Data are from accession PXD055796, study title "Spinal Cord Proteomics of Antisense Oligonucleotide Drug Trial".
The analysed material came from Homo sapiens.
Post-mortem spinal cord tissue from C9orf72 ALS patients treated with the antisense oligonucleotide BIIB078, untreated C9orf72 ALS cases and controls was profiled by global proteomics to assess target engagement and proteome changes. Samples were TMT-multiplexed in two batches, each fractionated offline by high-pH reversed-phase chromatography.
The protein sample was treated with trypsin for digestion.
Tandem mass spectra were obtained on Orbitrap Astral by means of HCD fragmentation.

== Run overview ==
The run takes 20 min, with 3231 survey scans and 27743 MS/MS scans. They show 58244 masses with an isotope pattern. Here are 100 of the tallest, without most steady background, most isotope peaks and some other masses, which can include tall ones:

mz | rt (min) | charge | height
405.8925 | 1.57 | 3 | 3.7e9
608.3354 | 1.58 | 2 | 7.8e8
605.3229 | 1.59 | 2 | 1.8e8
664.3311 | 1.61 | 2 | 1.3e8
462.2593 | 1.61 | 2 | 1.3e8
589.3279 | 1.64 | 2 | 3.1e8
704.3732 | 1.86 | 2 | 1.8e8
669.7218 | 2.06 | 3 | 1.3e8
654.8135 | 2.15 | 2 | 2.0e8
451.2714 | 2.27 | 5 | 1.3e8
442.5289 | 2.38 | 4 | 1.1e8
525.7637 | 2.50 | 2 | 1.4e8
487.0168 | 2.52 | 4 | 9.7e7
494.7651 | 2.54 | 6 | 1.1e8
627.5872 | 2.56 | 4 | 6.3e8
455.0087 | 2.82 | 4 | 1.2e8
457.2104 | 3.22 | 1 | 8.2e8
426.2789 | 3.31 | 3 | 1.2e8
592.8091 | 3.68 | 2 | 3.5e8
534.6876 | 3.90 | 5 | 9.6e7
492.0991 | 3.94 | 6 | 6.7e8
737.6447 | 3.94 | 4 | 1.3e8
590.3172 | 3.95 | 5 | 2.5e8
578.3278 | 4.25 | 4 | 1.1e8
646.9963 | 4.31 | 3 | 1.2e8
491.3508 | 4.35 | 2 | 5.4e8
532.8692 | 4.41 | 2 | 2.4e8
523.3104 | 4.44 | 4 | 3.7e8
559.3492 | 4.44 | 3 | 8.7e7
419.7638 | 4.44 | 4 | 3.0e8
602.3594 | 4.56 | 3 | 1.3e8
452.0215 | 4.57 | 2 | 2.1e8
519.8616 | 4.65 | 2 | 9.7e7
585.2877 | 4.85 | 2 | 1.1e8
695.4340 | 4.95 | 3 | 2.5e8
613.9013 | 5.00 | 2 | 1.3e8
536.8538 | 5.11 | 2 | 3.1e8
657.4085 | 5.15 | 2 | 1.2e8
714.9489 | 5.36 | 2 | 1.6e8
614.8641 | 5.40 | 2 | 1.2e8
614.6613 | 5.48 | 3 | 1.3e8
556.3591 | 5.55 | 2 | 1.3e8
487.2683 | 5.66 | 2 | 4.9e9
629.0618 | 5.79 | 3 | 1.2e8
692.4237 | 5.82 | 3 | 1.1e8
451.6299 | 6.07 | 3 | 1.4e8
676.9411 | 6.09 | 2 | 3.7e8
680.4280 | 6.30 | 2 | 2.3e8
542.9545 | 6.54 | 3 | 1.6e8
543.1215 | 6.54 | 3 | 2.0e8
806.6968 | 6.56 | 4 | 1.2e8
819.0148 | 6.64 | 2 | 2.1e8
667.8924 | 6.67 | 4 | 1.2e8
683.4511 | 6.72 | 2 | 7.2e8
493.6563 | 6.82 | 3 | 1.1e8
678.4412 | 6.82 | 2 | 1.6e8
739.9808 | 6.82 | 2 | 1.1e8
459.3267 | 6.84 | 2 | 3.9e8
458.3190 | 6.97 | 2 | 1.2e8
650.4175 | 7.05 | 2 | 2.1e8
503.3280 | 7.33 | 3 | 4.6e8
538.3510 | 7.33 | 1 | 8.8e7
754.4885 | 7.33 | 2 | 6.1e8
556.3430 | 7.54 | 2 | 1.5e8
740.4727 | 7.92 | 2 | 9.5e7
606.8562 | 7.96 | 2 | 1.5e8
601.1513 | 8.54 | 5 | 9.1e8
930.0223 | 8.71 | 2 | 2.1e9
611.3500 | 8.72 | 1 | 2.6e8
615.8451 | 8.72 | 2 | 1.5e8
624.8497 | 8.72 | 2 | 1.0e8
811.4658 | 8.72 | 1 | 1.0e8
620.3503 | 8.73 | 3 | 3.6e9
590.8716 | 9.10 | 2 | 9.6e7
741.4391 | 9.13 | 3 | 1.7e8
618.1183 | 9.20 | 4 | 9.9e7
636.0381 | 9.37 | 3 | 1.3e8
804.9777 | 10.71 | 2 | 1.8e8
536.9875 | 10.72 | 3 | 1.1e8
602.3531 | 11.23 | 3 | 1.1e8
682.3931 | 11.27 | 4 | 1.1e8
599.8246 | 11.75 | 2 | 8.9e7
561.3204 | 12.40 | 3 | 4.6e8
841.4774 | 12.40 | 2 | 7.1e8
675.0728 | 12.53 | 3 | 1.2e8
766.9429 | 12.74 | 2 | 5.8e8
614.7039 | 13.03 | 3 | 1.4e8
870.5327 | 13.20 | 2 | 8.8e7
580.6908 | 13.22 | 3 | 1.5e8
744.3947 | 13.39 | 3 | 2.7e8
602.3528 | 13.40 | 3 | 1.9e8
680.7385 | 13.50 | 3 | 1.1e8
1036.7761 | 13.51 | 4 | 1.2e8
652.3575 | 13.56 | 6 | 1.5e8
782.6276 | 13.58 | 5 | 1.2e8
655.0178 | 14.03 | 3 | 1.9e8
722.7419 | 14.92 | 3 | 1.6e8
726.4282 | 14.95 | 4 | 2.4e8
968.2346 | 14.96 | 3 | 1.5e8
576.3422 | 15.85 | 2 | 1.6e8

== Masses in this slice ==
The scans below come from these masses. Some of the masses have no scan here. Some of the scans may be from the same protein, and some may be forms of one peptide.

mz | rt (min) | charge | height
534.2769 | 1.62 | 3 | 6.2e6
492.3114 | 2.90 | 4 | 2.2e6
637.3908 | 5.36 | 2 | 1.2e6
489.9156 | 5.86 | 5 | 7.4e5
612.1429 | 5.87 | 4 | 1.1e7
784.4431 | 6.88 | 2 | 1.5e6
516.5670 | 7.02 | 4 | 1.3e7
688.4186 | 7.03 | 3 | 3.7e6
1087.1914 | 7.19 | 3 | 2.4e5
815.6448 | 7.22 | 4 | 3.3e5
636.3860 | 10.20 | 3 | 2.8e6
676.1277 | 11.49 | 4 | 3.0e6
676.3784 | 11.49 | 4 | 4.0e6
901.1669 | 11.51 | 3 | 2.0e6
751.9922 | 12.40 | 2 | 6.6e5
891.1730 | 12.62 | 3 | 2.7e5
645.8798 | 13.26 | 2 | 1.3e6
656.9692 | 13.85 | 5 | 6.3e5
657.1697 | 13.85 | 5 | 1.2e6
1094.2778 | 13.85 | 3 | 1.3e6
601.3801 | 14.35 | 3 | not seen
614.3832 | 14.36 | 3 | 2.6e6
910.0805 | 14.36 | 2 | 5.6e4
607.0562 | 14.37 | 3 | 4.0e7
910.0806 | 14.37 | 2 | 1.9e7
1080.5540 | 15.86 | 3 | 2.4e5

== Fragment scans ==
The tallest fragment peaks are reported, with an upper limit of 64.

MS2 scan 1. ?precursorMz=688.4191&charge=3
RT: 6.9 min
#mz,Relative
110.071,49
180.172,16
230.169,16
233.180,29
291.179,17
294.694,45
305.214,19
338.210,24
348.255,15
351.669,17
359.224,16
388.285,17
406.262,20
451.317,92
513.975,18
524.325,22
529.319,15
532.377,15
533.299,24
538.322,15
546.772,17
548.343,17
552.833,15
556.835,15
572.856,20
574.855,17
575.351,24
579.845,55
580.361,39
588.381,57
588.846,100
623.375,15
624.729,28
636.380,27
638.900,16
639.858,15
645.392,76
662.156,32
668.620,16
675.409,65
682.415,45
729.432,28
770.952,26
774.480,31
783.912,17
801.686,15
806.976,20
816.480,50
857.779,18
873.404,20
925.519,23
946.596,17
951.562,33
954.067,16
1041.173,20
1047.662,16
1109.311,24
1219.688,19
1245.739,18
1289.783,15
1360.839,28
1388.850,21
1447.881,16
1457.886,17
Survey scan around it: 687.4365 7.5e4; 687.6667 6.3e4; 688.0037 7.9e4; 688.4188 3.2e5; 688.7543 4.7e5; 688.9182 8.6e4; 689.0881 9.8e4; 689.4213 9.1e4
Match: (+304.21)-RLESIATTLVSHK(+304.21)
Match confidence: 98%
What each peak is:
- imm(H), 110.071
- y2++, 294.694
- whole tag, 305.214
- y3++, 338.210
- y1+, 451.317
- b7-H2O++, 529.319
- b7++, 538.322
- b8-H2O++, 579.845
- y2+, 588.381
- b8++, 588.846
- b9-H2O++, 636.380
- b9++, 645.392
- y3+, 675.409
- p-H2O+++, 682.415
- b11-H2O++, 729.432
- y4+, 774.480
- b12++, 806.976
- b9+, 1289.783
- y10+, 1360.839
- b10+, 1388.850
- b11-H2O+, 1457.886

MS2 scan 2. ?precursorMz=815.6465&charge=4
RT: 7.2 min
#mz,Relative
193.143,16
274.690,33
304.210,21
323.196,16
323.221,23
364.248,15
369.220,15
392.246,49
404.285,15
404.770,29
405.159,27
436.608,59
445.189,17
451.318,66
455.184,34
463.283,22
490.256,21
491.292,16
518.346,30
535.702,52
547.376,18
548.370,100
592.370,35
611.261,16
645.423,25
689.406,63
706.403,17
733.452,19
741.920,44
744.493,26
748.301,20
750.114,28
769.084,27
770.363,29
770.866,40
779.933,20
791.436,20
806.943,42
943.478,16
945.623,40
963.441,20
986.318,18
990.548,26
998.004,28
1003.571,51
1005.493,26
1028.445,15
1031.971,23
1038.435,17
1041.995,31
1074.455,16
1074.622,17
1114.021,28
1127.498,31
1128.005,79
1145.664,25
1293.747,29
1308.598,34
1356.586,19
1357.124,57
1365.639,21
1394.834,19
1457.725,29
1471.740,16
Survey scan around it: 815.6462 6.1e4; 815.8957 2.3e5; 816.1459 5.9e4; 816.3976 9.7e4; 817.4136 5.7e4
Match: (+304.21)-SSIEAMEESDRPC(+57.02)EISEIDDNPK(+304.21)
Match confidence: 90%
What each peak is:
- y2++, 274.690
- y3-NH3++, 323.196
- a1+, 364.248
- b1+, 392.246
- int. SEID, 445.189
- y1+, 451.318
- y2+, 548.370
- b3+, 592.370
- b11++, 770.363
- b11++ isotope, 770.866
- b14++, 963.441
- b17++, 1128.005
- b21++, 1356.586

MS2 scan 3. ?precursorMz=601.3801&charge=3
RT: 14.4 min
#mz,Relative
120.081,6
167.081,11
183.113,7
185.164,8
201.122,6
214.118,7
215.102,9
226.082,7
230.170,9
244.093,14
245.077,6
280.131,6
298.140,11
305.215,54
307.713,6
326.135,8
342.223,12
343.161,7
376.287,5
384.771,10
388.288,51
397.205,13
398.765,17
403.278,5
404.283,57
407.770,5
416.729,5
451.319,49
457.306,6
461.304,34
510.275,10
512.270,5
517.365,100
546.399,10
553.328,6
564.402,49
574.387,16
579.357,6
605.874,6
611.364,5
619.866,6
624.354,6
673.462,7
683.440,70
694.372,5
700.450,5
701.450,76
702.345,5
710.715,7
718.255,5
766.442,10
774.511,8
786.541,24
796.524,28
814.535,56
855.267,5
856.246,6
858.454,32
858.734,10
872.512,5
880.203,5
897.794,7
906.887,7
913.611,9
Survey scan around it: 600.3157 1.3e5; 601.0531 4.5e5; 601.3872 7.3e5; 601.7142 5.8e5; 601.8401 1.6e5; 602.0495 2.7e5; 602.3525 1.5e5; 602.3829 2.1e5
Match: (+304.21)-VLPSIVN(-17.03)EVLK(+304.21)
Match confidence: 75%
Other candidates: another sequence or form - 25%
What each peak is:
- int. SI-H2O, 183.113
- int. SI, 201.122
- whole tag, 305.215
- int. VN(-17.03)E, 326.135
- a1+, 376.287
- int. SIVN(-17.03), 397.205
- b1+, 404.283
- y1+, 451.319
- b2+, 517.365
- y2+, 564.402
- b4-H2O+, 683.440
- b4+, 701.450
- a5+, 786.541
- b5-H2O+, 796.524
- b5+, 814.535
- b6+, 913.611

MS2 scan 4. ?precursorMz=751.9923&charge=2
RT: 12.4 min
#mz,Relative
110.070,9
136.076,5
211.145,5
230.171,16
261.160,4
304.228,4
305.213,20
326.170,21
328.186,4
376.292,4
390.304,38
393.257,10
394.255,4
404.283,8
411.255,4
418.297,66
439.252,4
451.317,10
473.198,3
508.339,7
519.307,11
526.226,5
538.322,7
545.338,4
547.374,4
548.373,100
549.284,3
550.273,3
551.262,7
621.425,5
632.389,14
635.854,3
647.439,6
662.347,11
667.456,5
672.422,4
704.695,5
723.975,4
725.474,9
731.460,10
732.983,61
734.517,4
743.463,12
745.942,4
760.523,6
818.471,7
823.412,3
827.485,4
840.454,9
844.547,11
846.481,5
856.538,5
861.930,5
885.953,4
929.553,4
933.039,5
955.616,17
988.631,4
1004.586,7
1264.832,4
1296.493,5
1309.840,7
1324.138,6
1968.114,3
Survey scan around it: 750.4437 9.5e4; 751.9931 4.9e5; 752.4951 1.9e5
Match: (+304.21)-IPLDLVPK(+304.21)
Match confidence: 99%
What each peak is:
- whole tag, 305.213
- int. PLD, 326.170
- int. DLV, 328.186
- a1+, 390.304
- b1+, 418.297
- int. PLDL, 439.252
- y1+, 451.317
- int. PLDLV, 538.322
- y2+, 548.373
- y3+, 647.439
- b4+, 743.463
- y4+, 760.523
- b5+, 856.538
- b6+, 955.616
- y6+, 988.631

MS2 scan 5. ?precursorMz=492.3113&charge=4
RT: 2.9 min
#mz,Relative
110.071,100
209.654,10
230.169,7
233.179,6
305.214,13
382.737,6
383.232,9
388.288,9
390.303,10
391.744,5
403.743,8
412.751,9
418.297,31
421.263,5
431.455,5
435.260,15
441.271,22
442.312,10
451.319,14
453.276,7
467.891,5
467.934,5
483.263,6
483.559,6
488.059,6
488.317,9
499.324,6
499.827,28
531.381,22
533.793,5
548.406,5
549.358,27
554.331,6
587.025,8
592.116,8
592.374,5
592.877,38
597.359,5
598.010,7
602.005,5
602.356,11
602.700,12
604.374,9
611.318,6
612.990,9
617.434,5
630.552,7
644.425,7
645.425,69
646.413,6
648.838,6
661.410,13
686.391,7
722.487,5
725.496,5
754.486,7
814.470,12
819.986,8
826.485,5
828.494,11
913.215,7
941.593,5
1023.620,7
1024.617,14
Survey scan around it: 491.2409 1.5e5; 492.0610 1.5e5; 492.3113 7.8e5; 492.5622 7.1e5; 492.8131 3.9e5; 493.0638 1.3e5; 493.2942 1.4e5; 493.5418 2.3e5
Match: (+304.21)-ILNHSVDK(+304.21)K(+304.21)
Match confidence: 80%
Other candidates: (+304.21)-IINHSVDK(+304.21)K(+304.21) - 15%
These differ only by I and L, which have the same mass.
What each peak is (best match):
- imm(H), 110.071
- whole tag, 305.214
- b4-H2O++, 382.737
- b4-NH3++, 383.232
- a1+, 390.303
- b4++, 391.744
- b1+, 418.297
- b5++, 435.260
- y6+++, 441.271
- y2++, 442.312
- y1+, 451.319
- p-NH3++++, 488.059
- y3++, 499.827
- b2+, 531.381
- b7-NH3++, 533.793
- y4++, 549.358
- y5++, 592.877
- a3+, 617.434
- b3+, 645.425
- y6++, 661.410

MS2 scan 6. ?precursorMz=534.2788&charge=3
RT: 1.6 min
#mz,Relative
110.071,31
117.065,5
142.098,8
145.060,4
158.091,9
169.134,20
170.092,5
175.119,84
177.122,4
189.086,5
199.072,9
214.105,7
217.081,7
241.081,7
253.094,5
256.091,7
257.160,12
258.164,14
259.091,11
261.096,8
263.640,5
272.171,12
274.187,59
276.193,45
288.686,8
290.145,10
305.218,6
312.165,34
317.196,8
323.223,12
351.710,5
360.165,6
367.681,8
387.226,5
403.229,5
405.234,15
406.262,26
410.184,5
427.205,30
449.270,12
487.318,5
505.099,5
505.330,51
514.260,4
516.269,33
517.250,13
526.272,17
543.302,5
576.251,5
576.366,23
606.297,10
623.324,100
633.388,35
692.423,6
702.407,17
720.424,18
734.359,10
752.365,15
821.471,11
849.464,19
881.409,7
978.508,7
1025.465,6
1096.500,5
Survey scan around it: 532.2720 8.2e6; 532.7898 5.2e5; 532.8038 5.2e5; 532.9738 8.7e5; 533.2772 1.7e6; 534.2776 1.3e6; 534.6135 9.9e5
Match: (+304.21)-TVAGSEEPVHDR
Match confidence: 99%
What each peak is:
- imm(H), 110.071
- int. GS-CO, 117.065
- int. GS, 145.060
- y1-NH3+, 158.091
- y1+, 175.119
- int. SE-CO, 189.086
- int. SE-H2O, 199.072
- y3++, 214.105
- int. SE, 217.081
- int. EE-H2O, 241.081
- int. HD, 253.094
- int. EE, 259.091
- y4++, 263.640
- y2+, 290.145
- y5++, 312.165
- y6-H2O++, 367.681
- b1+, 406.262
- y3+, 427.205
- b2-H2O+, 487.318
- b2+, 505.330
- y4+, 526.272
- b3+, 576.366
- y5-NH3+, 606.297
- y5+, 623.324
- b4+, 633.388
- a5+, 692.423
- b5-H2O+, 702.407
- b5+, 720.424
- y6-H2O+, 734.359
- y6+, 752.365
- a6+, 821.471
- b6+, 849.464
- y7+, 881.409
- b7+, 978.508
- y9+, 1025.465
- y10+, 1096.500

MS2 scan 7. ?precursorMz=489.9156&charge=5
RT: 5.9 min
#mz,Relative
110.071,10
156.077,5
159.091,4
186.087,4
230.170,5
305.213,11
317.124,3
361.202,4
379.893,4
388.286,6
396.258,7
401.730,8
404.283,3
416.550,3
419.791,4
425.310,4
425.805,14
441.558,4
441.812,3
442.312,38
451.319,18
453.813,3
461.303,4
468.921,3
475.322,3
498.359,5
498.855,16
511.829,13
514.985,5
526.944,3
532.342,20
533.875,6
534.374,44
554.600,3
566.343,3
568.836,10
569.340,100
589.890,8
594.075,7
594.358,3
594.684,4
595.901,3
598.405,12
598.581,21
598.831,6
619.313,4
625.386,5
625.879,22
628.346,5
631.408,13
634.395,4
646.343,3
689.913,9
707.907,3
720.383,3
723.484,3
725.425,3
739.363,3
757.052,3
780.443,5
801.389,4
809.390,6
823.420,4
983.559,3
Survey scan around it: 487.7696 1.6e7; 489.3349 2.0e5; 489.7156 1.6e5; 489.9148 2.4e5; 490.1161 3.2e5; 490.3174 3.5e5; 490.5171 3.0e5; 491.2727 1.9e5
Match: (+304.21)-LK(+304.21)GDDLQAIK(+304.21)K(+304.21)
Match confidence: 99%
What each peak is:
- whole tag, 305.213
- b2++, 425.805
- y2++, 442.312
- y1+, 451.319
- y3++, 498.855
- b4++, 511.829
- y4++, 534.374
- b5++, 569.340
- y5-NH3++, 589.890
- y5++, 598.405
- b6++, 625.879
- b7++, 689.913
- int. K(+304.21)GDD, 720.383
- b8++, 725.425

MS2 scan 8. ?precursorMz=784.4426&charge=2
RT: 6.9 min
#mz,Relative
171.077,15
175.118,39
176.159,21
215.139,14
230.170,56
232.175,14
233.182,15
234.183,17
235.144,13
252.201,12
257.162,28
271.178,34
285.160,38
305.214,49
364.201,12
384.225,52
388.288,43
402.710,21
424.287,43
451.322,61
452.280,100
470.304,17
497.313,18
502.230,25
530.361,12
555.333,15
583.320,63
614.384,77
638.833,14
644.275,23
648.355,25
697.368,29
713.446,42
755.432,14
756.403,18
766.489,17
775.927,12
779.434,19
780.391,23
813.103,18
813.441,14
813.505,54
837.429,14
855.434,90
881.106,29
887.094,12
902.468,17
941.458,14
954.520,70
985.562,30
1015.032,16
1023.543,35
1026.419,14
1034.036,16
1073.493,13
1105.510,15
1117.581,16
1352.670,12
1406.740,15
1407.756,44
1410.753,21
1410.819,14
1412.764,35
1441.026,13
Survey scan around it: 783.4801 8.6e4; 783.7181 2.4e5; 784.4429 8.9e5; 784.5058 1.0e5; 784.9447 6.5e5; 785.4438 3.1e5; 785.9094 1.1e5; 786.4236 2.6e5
Match: (+304.21)-FMNSAVYK(+304.21)
Match confidence: 99%
What each peak is:
- whole tag, 305.214
- a1+, 424.287
- y1+, 451.322
- b1+, 452.280
- a2+, 555.333
- b2+, 583.320
- y2+, 614.384
- b3+, 697.368
- y3+, 713.446
- p-NH3++, 775.927
- b5-H2O+, 837.429
- b5+, 855.434
- b6+, 954.520
- y6+, 985.562
- b7+, 1117.581

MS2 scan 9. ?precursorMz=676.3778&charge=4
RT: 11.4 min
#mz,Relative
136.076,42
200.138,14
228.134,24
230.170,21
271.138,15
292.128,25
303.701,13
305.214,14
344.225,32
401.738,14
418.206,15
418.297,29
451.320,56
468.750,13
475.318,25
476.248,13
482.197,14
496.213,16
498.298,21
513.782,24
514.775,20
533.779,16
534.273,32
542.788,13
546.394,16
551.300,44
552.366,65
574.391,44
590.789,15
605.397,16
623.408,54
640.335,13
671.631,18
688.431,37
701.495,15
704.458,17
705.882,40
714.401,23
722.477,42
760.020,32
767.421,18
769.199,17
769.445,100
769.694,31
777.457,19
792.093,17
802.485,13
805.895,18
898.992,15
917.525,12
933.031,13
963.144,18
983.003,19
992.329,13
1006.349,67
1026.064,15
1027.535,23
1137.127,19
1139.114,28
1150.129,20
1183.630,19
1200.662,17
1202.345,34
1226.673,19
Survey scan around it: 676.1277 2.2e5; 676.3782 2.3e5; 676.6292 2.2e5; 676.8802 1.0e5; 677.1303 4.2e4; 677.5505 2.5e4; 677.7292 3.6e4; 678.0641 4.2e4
Match: (+304.21)-LGVNNNQGVNIFNYQVATK(+304.21) selected as M+1
Match confidence: 98%
What each peak is:
- imm(Y), 136.076
- int. GVN, 271.138
- whole tag, 305.214
- b1+, 418.297
- y1+, 451.320
- b2+, 475.318
- y6-H2O++, 498.298
- a3+, 546.394
- y2+, 552.366
- b3+, 574.391
- y3-H2O+, 605.397
- y3+, 623.408
- p-H2O++++, 671.631
- b4+, 688.431
- y4-H2O+, 704.458
- y4+, 722.477
- b5+, 802.485
- b7-NH3+, 1027.535
- b9-NH3+, 1183.630
- b9+, 1200.662

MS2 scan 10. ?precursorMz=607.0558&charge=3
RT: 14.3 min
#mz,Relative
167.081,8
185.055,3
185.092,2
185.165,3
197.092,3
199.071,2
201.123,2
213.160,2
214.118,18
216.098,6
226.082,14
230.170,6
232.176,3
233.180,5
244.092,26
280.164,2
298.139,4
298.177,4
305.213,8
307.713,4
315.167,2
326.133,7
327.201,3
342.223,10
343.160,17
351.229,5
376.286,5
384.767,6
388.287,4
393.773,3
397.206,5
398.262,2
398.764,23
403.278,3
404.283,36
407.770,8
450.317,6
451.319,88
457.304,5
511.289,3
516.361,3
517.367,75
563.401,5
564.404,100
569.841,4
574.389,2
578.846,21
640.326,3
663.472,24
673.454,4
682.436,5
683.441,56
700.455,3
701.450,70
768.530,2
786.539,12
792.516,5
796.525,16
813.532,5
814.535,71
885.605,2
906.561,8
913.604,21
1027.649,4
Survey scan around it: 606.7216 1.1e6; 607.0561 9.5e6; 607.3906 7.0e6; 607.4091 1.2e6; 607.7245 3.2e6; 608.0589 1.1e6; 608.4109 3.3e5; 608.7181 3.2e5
Match: (+304.21)-VLPSIVNEVLK(+304.21)
Match confidence: 99%
What each peak is:
- int. PS-H2O, 167.081
- int. PS, 185.092
- int. IV-CO, 185.165
- int. SI, 201.123
- int. IV, 213.160
- int. VN, 214.118
- int. NE-CO, 216.098
- int. NE-H2O, 226.082
- int. NE, 244.092
- int. LPS-H2O, 280.164
- int. LPS, 298.177
- whole tag, 305.213
- int. IVN, 327.201
- int. VNE, 343.160
- a1+, 376.286
- b1+, 404.283
- y1+, 451.319
- int. PSIVN, 511.289
- b2+, 517.367
- y2+, 564.404
- int. PSIVNE, 640.326
- y3+, 663.472
- a4+, 673.454
- b4-H2O+, 683.441
- b4+, 701.450
- a5+, 786.539
- y4+, 792.516
- b5-H2O+, 796.525
- b5+, 814.535
- a6+, 885.605
- y5+, 906.561
- b6+, 913.604
- b7+, 1027.649

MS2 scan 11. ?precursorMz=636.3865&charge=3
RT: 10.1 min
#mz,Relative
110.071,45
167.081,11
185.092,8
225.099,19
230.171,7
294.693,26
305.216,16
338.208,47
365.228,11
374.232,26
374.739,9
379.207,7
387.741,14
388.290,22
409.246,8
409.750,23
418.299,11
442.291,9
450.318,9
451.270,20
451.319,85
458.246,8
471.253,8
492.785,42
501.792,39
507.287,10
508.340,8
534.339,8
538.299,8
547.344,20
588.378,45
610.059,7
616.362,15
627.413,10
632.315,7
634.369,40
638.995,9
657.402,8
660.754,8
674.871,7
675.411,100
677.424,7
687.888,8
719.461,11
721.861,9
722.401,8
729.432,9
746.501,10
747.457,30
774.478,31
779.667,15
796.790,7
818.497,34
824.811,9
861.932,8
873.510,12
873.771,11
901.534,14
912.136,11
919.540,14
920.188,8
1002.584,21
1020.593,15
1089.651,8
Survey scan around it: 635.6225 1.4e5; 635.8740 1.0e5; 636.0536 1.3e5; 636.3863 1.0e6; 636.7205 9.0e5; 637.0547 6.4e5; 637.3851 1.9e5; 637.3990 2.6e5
Relative to scan 1, this peptide measures about 156.10 Da lighter. Shared peaks include that scan's y1+, y2+, y2++, y3+, y3++ and y4+.
Match: (+304.21)-LESIATTLVSHK(+304.21)
Match confidence: 99%
What each peak is:
- imm(H), 110.071
- int. SH, 225.099
- y2++, 294.693
- whole tag, 305.216
- y3++, 338.208
- y4++, 387.741
- b1+, 418.299
- y1+, 451.319
- b2+, 547.344
- y2+, 588.378
- b3-H2O+, 616.362
- b3+, 634.369
- y3-H2O+, 657.402
- y3+, 675.411
- a4+, 719.461
- b4+, 747.457
- y4+, 774.478
- b5+, 818.497
- b6-H2O+, 901.534
- b6+, 919.540
- b7-H2O+, 1002.584
- b7+, 1020.593
- y7+, 1089.651

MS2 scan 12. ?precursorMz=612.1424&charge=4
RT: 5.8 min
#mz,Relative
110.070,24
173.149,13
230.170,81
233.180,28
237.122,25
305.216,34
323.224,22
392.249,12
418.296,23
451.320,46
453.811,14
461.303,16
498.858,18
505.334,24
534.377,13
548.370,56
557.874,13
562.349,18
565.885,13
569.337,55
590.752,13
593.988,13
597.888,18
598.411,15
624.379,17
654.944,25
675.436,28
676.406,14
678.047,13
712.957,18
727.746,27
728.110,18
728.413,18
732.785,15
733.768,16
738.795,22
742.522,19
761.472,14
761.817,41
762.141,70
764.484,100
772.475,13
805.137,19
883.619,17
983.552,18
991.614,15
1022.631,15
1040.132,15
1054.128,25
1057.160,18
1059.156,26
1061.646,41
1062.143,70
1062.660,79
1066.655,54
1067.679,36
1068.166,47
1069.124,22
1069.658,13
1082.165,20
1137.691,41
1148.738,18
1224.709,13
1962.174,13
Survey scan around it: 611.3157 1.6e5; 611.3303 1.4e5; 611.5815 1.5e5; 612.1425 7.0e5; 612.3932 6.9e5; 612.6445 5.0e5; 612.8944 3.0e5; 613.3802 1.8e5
Same neutral mass as scan 7, at another charge and at about the same time. Shared peaks include that scan's b5++, y1+, y3++, y4++ and y5++.
Match: (+304.21)-LK(+304.21)GDDLQAIK(+304.21)K(+304.21)
Match confidence: 99%
What each peak is:
- whole tag, 305.216
- b1+, 418.296
- y1+, 451.320
- y3++, 498.858
- y4++, 534.377
- b5++, 569.337
- y5++, 598.411
- y6++, 654.944
- y8-NH3++, 761.472
- y2+, 883.619
- b4+, 1022.631
- b5+, 1137.691

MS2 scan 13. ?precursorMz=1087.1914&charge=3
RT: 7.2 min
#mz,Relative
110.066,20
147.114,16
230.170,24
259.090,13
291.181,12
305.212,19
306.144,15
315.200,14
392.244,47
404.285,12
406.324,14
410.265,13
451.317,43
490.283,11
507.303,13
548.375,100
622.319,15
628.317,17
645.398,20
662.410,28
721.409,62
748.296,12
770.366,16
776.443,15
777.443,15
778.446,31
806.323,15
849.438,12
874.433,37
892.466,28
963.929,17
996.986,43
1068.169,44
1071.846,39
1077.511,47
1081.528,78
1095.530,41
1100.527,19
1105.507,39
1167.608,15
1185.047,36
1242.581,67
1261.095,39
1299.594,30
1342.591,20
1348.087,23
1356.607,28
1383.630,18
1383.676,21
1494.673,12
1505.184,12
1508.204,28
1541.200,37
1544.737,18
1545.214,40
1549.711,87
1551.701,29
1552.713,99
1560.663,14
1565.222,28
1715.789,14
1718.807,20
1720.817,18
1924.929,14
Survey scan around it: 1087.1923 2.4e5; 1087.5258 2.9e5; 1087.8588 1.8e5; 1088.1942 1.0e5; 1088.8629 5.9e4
Same neutral mass as scan 2, at another charge and at about the same time. Recurring here: that scan's b1+, b11++, b21++, y1+ and y2+.
Match: (+304.21)-SSIEAMEESDRPC(+57.02)EISEIDDNPK(+304.21)
Match confidence: 90%
What each peak is:
- whole tag, 305.212
- b1+, 392.244
- y1+, 451.317
- y2+, 548.375
- y3-NH3+, 645.398
- y3+, 662.410
- b4+, 721.409
- b11++, 770.366
- y4+, 777.443
- y5+, 892.466
- p-NH3+++, 1081.528
- y16-H2O++, 1095.530
- y19-H2O++, 1261.095
- b20++, 1299.594
- b21-NH3++, 1348.087
- b21++, 1356.607
- b10+, 1383.630
- y12+, 1720.817

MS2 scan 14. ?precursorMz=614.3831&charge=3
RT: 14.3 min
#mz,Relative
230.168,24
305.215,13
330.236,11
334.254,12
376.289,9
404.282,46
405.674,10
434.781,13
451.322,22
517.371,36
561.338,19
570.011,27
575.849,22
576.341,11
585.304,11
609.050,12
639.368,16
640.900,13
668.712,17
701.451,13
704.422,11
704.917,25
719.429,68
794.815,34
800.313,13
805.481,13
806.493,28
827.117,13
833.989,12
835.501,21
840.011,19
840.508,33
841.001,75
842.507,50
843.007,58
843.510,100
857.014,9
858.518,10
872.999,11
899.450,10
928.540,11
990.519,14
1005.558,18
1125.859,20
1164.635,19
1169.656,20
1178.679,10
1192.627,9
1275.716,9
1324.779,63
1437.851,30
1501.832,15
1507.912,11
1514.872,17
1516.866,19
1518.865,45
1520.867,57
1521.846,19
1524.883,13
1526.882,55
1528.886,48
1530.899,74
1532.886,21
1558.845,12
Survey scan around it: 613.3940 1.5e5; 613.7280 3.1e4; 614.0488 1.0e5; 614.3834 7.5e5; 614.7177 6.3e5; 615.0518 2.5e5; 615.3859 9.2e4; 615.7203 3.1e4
Compared with scan 10, the neutral mass is about 21.98 Da heavier. Recurring here: that scan's b1+, b2+, b4+ and y1+. Moved by the same mass: that scan's y5+ to 928.540.
Match: (+304.21)-VLPSIVNEVLK(+304.21) and a sodium ion in place of a proton (+21.982 Da), position not fixed by the fragments
Match confidence: 90%
What each peak is:
- whole tag, 305.215
- a1+, 376.289
- b1+, 404.282
- y1+, 451.322
- b2+, 517.371
- b4+, 701.451
- y10++, 719.429
- y5+, 928.540
- b8+, 1178.679
- y9+, 1324.779
- y10+, 1437.851

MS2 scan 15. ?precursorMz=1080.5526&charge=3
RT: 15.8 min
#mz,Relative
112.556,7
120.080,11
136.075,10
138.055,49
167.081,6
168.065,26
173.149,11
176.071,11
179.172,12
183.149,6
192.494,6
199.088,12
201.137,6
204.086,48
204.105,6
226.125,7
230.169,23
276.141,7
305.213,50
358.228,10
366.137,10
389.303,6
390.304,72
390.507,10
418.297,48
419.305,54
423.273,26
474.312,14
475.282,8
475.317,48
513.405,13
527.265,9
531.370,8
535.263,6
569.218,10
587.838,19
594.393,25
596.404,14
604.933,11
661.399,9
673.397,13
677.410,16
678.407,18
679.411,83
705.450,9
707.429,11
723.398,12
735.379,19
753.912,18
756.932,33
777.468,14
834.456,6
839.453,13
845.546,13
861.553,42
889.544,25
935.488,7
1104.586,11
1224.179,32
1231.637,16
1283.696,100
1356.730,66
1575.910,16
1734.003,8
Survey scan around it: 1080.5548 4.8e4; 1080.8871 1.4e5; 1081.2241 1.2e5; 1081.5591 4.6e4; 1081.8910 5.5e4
Match: (+304.21)-GIASVLQELN(+876.32)VTVVTSLC(+57.02)R
Match confidence: 90%
What each peak is:
- oxonium HexNAc fragment, 138.055
- oxonium HexNAc-2H2O, 168.065
- oxonium HexNAc, 204.086
- whole tag, 305.213
- oxonium HexHexNAc, 366.137
- b2+, 475.317
- y4+, 535.263
- y6+, 735.379
- y7+, 834.456
- b6+, 845.546
- y8+, 935.488
- Y1++, 1283.696
- Y1+Fuc++, 1356.730

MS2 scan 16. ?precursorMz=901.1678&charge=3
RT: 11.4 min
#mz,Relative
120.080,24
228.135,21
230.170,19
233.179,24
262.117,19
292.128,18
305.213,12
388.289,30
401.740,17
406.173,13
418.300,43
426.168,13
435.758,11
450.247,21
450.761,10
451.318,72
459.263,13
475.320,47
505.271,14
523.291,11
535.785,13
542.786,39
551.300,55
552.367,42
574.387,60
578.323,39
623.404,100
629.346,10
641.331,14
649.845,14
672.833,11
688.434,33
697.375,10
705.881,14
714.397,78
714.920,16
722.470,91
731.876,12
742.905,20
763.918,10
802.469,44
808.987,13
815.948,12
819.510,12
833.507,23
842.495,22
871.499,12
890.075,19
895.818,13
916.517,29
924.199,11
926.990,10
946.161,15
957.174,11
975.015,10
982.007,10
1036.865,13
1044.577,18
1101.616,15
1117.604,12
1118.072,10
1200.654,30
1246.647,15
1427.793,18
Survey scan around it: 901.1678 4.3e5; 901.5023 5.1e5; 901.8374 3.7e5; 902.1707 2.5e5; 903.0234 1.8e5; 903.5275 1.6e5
Match: (+304.21)-LGVNNNQGVNIFNYQVATK(+304.21)
Match confidence: 99%
What each peak is:
- imm(F), 120.080
- int. NI, 228.135
- int. FN, 262.117
- int. YQ, 292.128
- whole tag, 305.213
- int. NYQ, 406.173
- b1+, 418.300
- y1+, 451.318
- b2+, 475.320
- y2+, 552.367
- b3+, 574.387
- y3+, 623.404
- y8-NH3++, 629.346
- b4+, 688.434
- y4+, 722.470
- y10-NH3++, 742.905
- b5+, 802.469
- y5-NH3+, 833.507
- b6+, 916.517
- b7+, 1044.577
- b8+, 1101.616
- b9+, 1200.654
- b11+, 1427.793

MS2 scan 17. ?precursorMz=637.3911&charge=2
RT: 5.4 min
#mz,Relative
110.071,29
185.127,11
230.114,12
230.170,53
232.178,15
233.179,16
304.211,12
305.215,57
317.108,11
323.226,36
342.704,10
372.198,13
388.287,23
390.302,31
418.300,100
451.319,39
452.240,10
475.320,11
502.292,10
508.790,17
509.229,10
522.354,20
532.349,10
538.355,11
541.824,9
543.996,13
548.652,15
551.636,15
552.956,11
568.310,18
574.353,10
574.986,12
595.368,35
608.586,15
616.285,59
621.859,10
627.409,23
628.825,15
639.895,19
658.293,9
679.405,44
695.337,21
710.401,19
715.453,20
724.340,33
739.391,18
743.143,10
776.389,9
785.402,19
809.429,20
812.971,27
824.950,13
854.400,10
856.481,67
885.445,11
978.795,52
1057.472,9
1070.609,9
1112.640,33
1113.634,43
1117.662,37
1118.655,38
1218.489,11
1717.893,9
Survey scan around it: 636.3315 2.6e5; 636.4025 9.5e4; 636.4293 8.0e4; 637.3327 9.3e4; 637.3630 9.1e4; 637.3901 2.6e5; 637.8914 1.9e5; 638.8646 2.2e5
Match: (+304.21)-LGGFGSK(+304.21)
Match confidence: 99%
What each peak is:
- whole tag, 305.215
- a1+, 390.302
- b1+, 418.300
- y1+, 451.319
- b2+, 475.320
- b3+, 532.349
- y2+, 538.355
- y3+, 595.368
- b4+, 679.405
- y6+, 856.481

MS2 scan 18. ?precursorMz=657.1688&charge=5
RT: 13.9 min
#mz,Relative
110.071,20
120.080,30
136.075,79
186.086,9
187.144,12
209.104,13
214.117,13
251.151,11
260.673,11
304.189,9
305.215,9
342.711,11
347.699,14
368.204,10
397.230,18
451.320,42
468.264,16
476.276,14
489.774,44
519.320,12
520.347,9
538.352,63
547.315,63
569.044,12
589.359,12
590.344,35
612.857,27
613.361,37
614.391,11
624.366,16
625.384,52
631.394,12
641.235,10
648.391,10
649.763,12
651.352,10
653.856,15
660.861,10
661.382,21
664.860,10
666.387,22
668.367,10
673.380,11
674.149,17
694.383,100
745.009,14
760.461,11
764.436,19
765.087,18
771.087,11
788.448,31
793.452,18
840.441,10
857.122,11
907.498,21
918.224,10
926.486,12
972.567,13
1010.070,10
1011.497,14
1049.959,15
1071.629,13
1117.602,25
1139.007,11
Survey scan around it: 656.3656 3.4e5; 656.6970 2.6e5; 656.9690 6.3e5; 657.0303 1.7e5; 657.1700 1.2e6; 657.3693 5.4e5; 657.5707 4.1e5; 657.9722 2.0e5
Match: (+304.21)-NGAFVNAATLGAQETPLHLVALYSSK(+304.21) selected as M+1
Match confidence: 98%
What each peak is:
- imm(H), 110.071
- imm(F), 120.080
- imm(Y), 136.075
- int. NA, 186.086
- int. VN, 214.117
- int. LH, 251.151
- y2-H2O++, 260.673
- y3-H2O++, 304.189
- whole tag, 305.215
- y1+, 451.320
- b2+, 476.276
- a3+, 519.320
- y2+, 538.352
- b3+, 547.315
- y3+, 625.384
- int. PLHLVA, 631.394
- a4+, 666.387
- y16+++, 673.380
- b4+, 694.383
- y4+, 788.448
- b5+, 793.452
- b6+, 907.498
- y6+, 972.567
- y7+, 1071.629

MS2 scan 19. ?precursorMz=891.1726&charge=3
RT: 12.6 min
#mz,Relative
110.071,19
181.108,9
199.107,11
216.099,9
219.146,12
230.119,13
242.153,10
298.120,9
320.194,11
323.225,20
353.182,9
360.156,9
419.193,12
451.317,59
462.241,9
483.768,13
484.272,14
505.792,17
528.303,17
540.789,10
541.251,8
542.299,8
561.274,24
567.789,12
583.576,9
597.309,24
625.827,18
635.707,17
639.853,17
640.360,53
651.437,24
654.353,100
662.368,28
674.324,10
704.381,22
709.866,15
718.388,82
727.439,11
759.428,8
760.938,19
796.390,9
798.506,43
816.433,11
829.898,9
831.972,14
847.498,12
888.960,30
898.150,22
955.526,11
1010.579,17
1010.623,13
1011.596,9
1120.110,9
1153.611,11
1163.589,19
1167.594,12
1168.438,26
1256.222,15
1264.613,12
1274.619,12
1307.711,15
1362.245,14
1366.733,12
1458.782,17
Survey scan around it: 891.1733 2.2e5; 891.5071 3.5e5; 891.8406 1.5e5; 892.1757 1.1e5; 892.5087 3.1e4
Match: (+304.21)-AN(-17.03)ALHATNNLQIIPDFSLK(+304.21)
Match confidence: 35%
Other candidates: another sequence or form - 65%
What each peak is:
- imm(H), 110.071
- int. PDF, 360.156
- y1+, 451.317
- b7++, 483.768
- b7++ isotope, 484.272
- y6++, 505.792
- b8++, 540.789
- b4-NH3+, 640.360
- y3+, 651.437
- b10++, 654.353
- b11-NH3++, 709.866
- b11++, 718.388
- y4+, 798.506
- y6+, 1010.579
- b10+, 1307.711

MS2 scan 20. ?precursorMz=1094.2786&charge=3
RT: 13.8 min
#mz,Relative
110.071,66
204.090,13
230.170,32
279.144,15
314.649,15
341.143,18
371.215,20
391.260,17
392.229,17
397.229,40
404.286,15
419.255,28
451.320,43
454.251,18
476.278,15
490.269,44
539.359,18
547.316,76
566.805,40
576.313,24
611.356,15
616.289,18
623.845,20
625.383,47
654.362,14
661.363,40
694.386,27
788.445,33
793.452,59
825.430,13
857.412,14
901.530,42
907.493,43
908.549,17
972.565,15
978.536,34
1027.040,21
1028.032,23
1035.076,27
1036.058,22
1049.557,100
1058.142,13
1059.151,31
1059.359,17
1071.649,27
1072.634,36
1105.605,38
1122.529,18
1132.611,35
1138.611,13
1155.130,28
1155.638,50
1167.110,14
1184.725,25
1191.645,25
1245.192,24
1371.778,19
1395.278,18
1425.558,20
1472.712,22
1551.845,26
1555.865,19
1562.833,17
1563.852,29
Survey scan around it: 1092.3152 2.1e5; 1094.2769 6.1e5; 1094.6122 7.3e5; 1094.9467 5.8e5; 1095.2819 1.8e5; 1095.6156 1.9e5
Match: (+304.21)-NGAFVNAATLGAQETPLHLVALYSSK(+304.21)
Match confidence: 99%
What each peak is:
- imm(H), 110.071
- a1+, 391.260
- b1+, 419.255
- y1+, 451.320
- b2+, 476.278
- b3+, 547.316
- y3+, 625.383
- b4+, 694.386
- y4+, 788.445
- b5+, 793.452
- y5+, 901.530
- b6+, 907.493
- y6+, 972.565
- b7+, 978.536
- b8+, 1049.557
- b19++, 1105.605
- b9-H2O+, 1132.611
- b20++, 1155.130
- b20++ isotope, 1155.638
- y8+, 1184.725

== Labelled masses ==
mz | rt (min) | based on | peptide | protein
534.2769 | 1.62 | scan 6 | (+304.21)-TVAGSEEPVHDR | OPALIN
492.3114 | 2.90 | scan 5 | (+304.21)-ILNHSVDK(+304.21)K(+304.21) (I or L uncertain) | CHD4 (or a close relative)
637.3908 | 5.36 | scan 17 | (+304.21)-LGGFGSK(+304.21) | CHD4
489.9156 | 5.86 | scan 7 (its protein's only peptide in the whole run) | (+304.21)-LK(+304.21)GDDLQAIK(+304.21)K(+304.21) | HNRNPC (rests on one peptide)
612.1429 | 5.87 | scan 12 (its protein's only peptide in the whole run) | (+304.21)-LK(+304.21)GDDLQAIK(+304.21)K(+304.21) | HNRNPC (rests on one peptide)
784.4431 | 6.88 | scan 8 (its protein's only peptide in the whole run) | (+304.21)-FMNSAVYK(+304.21) | RGS20 (rests on one peptide)
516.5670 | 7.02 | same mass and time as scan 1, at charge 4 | (+304.21)-RLESIATTLVSHK(+304.21) | ANKFY1
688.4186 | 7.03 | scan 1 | (+304.21)-RLESIATTLVSHK(+304.21) | ANKFY1
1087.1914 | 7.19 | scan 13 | (+304.21)-SSIEAMEESDRPC(+57.02)EISEIDDNPK(+304.21) | OPALIN
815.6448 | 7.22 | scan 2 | (+304.21)-SSIEAMEESDRPC(+57.02)EISEIDDNPK(+304.21) | OPALIN
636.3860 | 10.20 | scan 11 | (+304.21)-LESIATTLVSHK(+304.21) | ANKFY1
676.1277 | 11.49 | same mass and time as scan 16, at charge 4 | (+304.21)-LGVNNNQGVNIFNYQVATK(+304.21) | ANKFY1
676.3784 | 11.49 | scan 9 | (+304.21)-LGVNNNQGVNIFNYQVATK(+304.21) selected as M+1 | ANKFY1
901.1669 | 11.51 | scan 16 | (+304.21)-LGVNNNQGVNIFNYQVATK(+304.21) | ANKFY1
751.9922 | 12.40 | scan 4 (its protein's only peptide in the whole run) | (+304.21)-IPLDLVPK(+304.21) | C5 (rests on one peptide)
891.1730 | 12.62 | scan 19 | (+304.21)-AN(-17.03)ALHATNNLQIIPDFSLK(+304.21) (only a guess) | ANKFY1, if the peptide is right
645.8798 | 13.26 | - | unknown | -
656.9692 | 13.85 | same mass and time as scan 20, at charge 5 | (+304.21)-NGAFVNAATLGAQETPLHLVALYSSK(+304.21) | ANKFY1
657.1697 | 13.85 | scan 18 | (+304.21)-NGAFVNAATLGAQETPLHLVALYSSK(+304.21) selected as M+1 | ANKFY1
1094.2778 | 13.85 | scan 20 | (+304.21)-NGAFVNAATLGAQETPLHLVALYSSK(+304.21) | ANKFY1
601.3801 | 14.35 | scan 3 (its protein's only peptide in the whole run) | (+304.21)-VLPSIVN(-17.03)EVLK(+304.21) (uncertain) | PHB2, if the peptide is right (rests on one peptide)
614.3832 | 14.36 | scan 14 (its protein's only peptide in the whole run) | (+304.21)-VLPSIVNEVLK(+304.21) plus a sodium ion in place of a proton (+21.982 Da), site not determined | PHB2 (rests on one peptide)
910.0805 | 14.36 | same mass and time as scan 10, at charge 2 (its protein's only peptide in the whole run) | (+304.21)-VLPSIVNEVLK(+304.21) | PHB2 (rests on one peptide)
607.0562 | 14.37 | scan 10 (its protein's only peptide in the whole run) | (+304.21)-VLPSIVNEVLK(+304.21) | PHB2 (rests on one peptide)
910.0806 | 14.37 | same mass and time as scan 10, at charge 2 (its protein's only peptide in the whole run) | (+304.21)-VLPSIVNEVLK(+304.21) | PHB2 (rests on one peptide)
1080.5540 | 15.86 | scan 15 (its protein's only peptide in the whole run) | (+304.21)-GIASVLQELN(+876.32)VTVVTSLC(+57.02)R | ELANE (rests on one peptide)

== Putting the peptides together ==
- Scans 1, 9, 11, 16, 18 and 20: 4 peptides of Rabankyrin-5 (ANKFY1, Q9P2R3). These scans cover residues 267-279, 311-336 and 1070-1088 of its 1169 residues. Scan 19 may belong here too.
- Scans 2, 6 and 13: 2 peptides of Opalin (OPALIN, Q96PE5). These scans cover residues 58-80 and 107-118 of its 141 residues.
- Scans 5 and 17: 2 peptides of Chromodomain-helicase-DNA-binding protein 4 (CHD4, Q14839). These scans cover residues 298-304 and 627-635 of its 1912 residues. 1 of the peptides could also come from a close relative.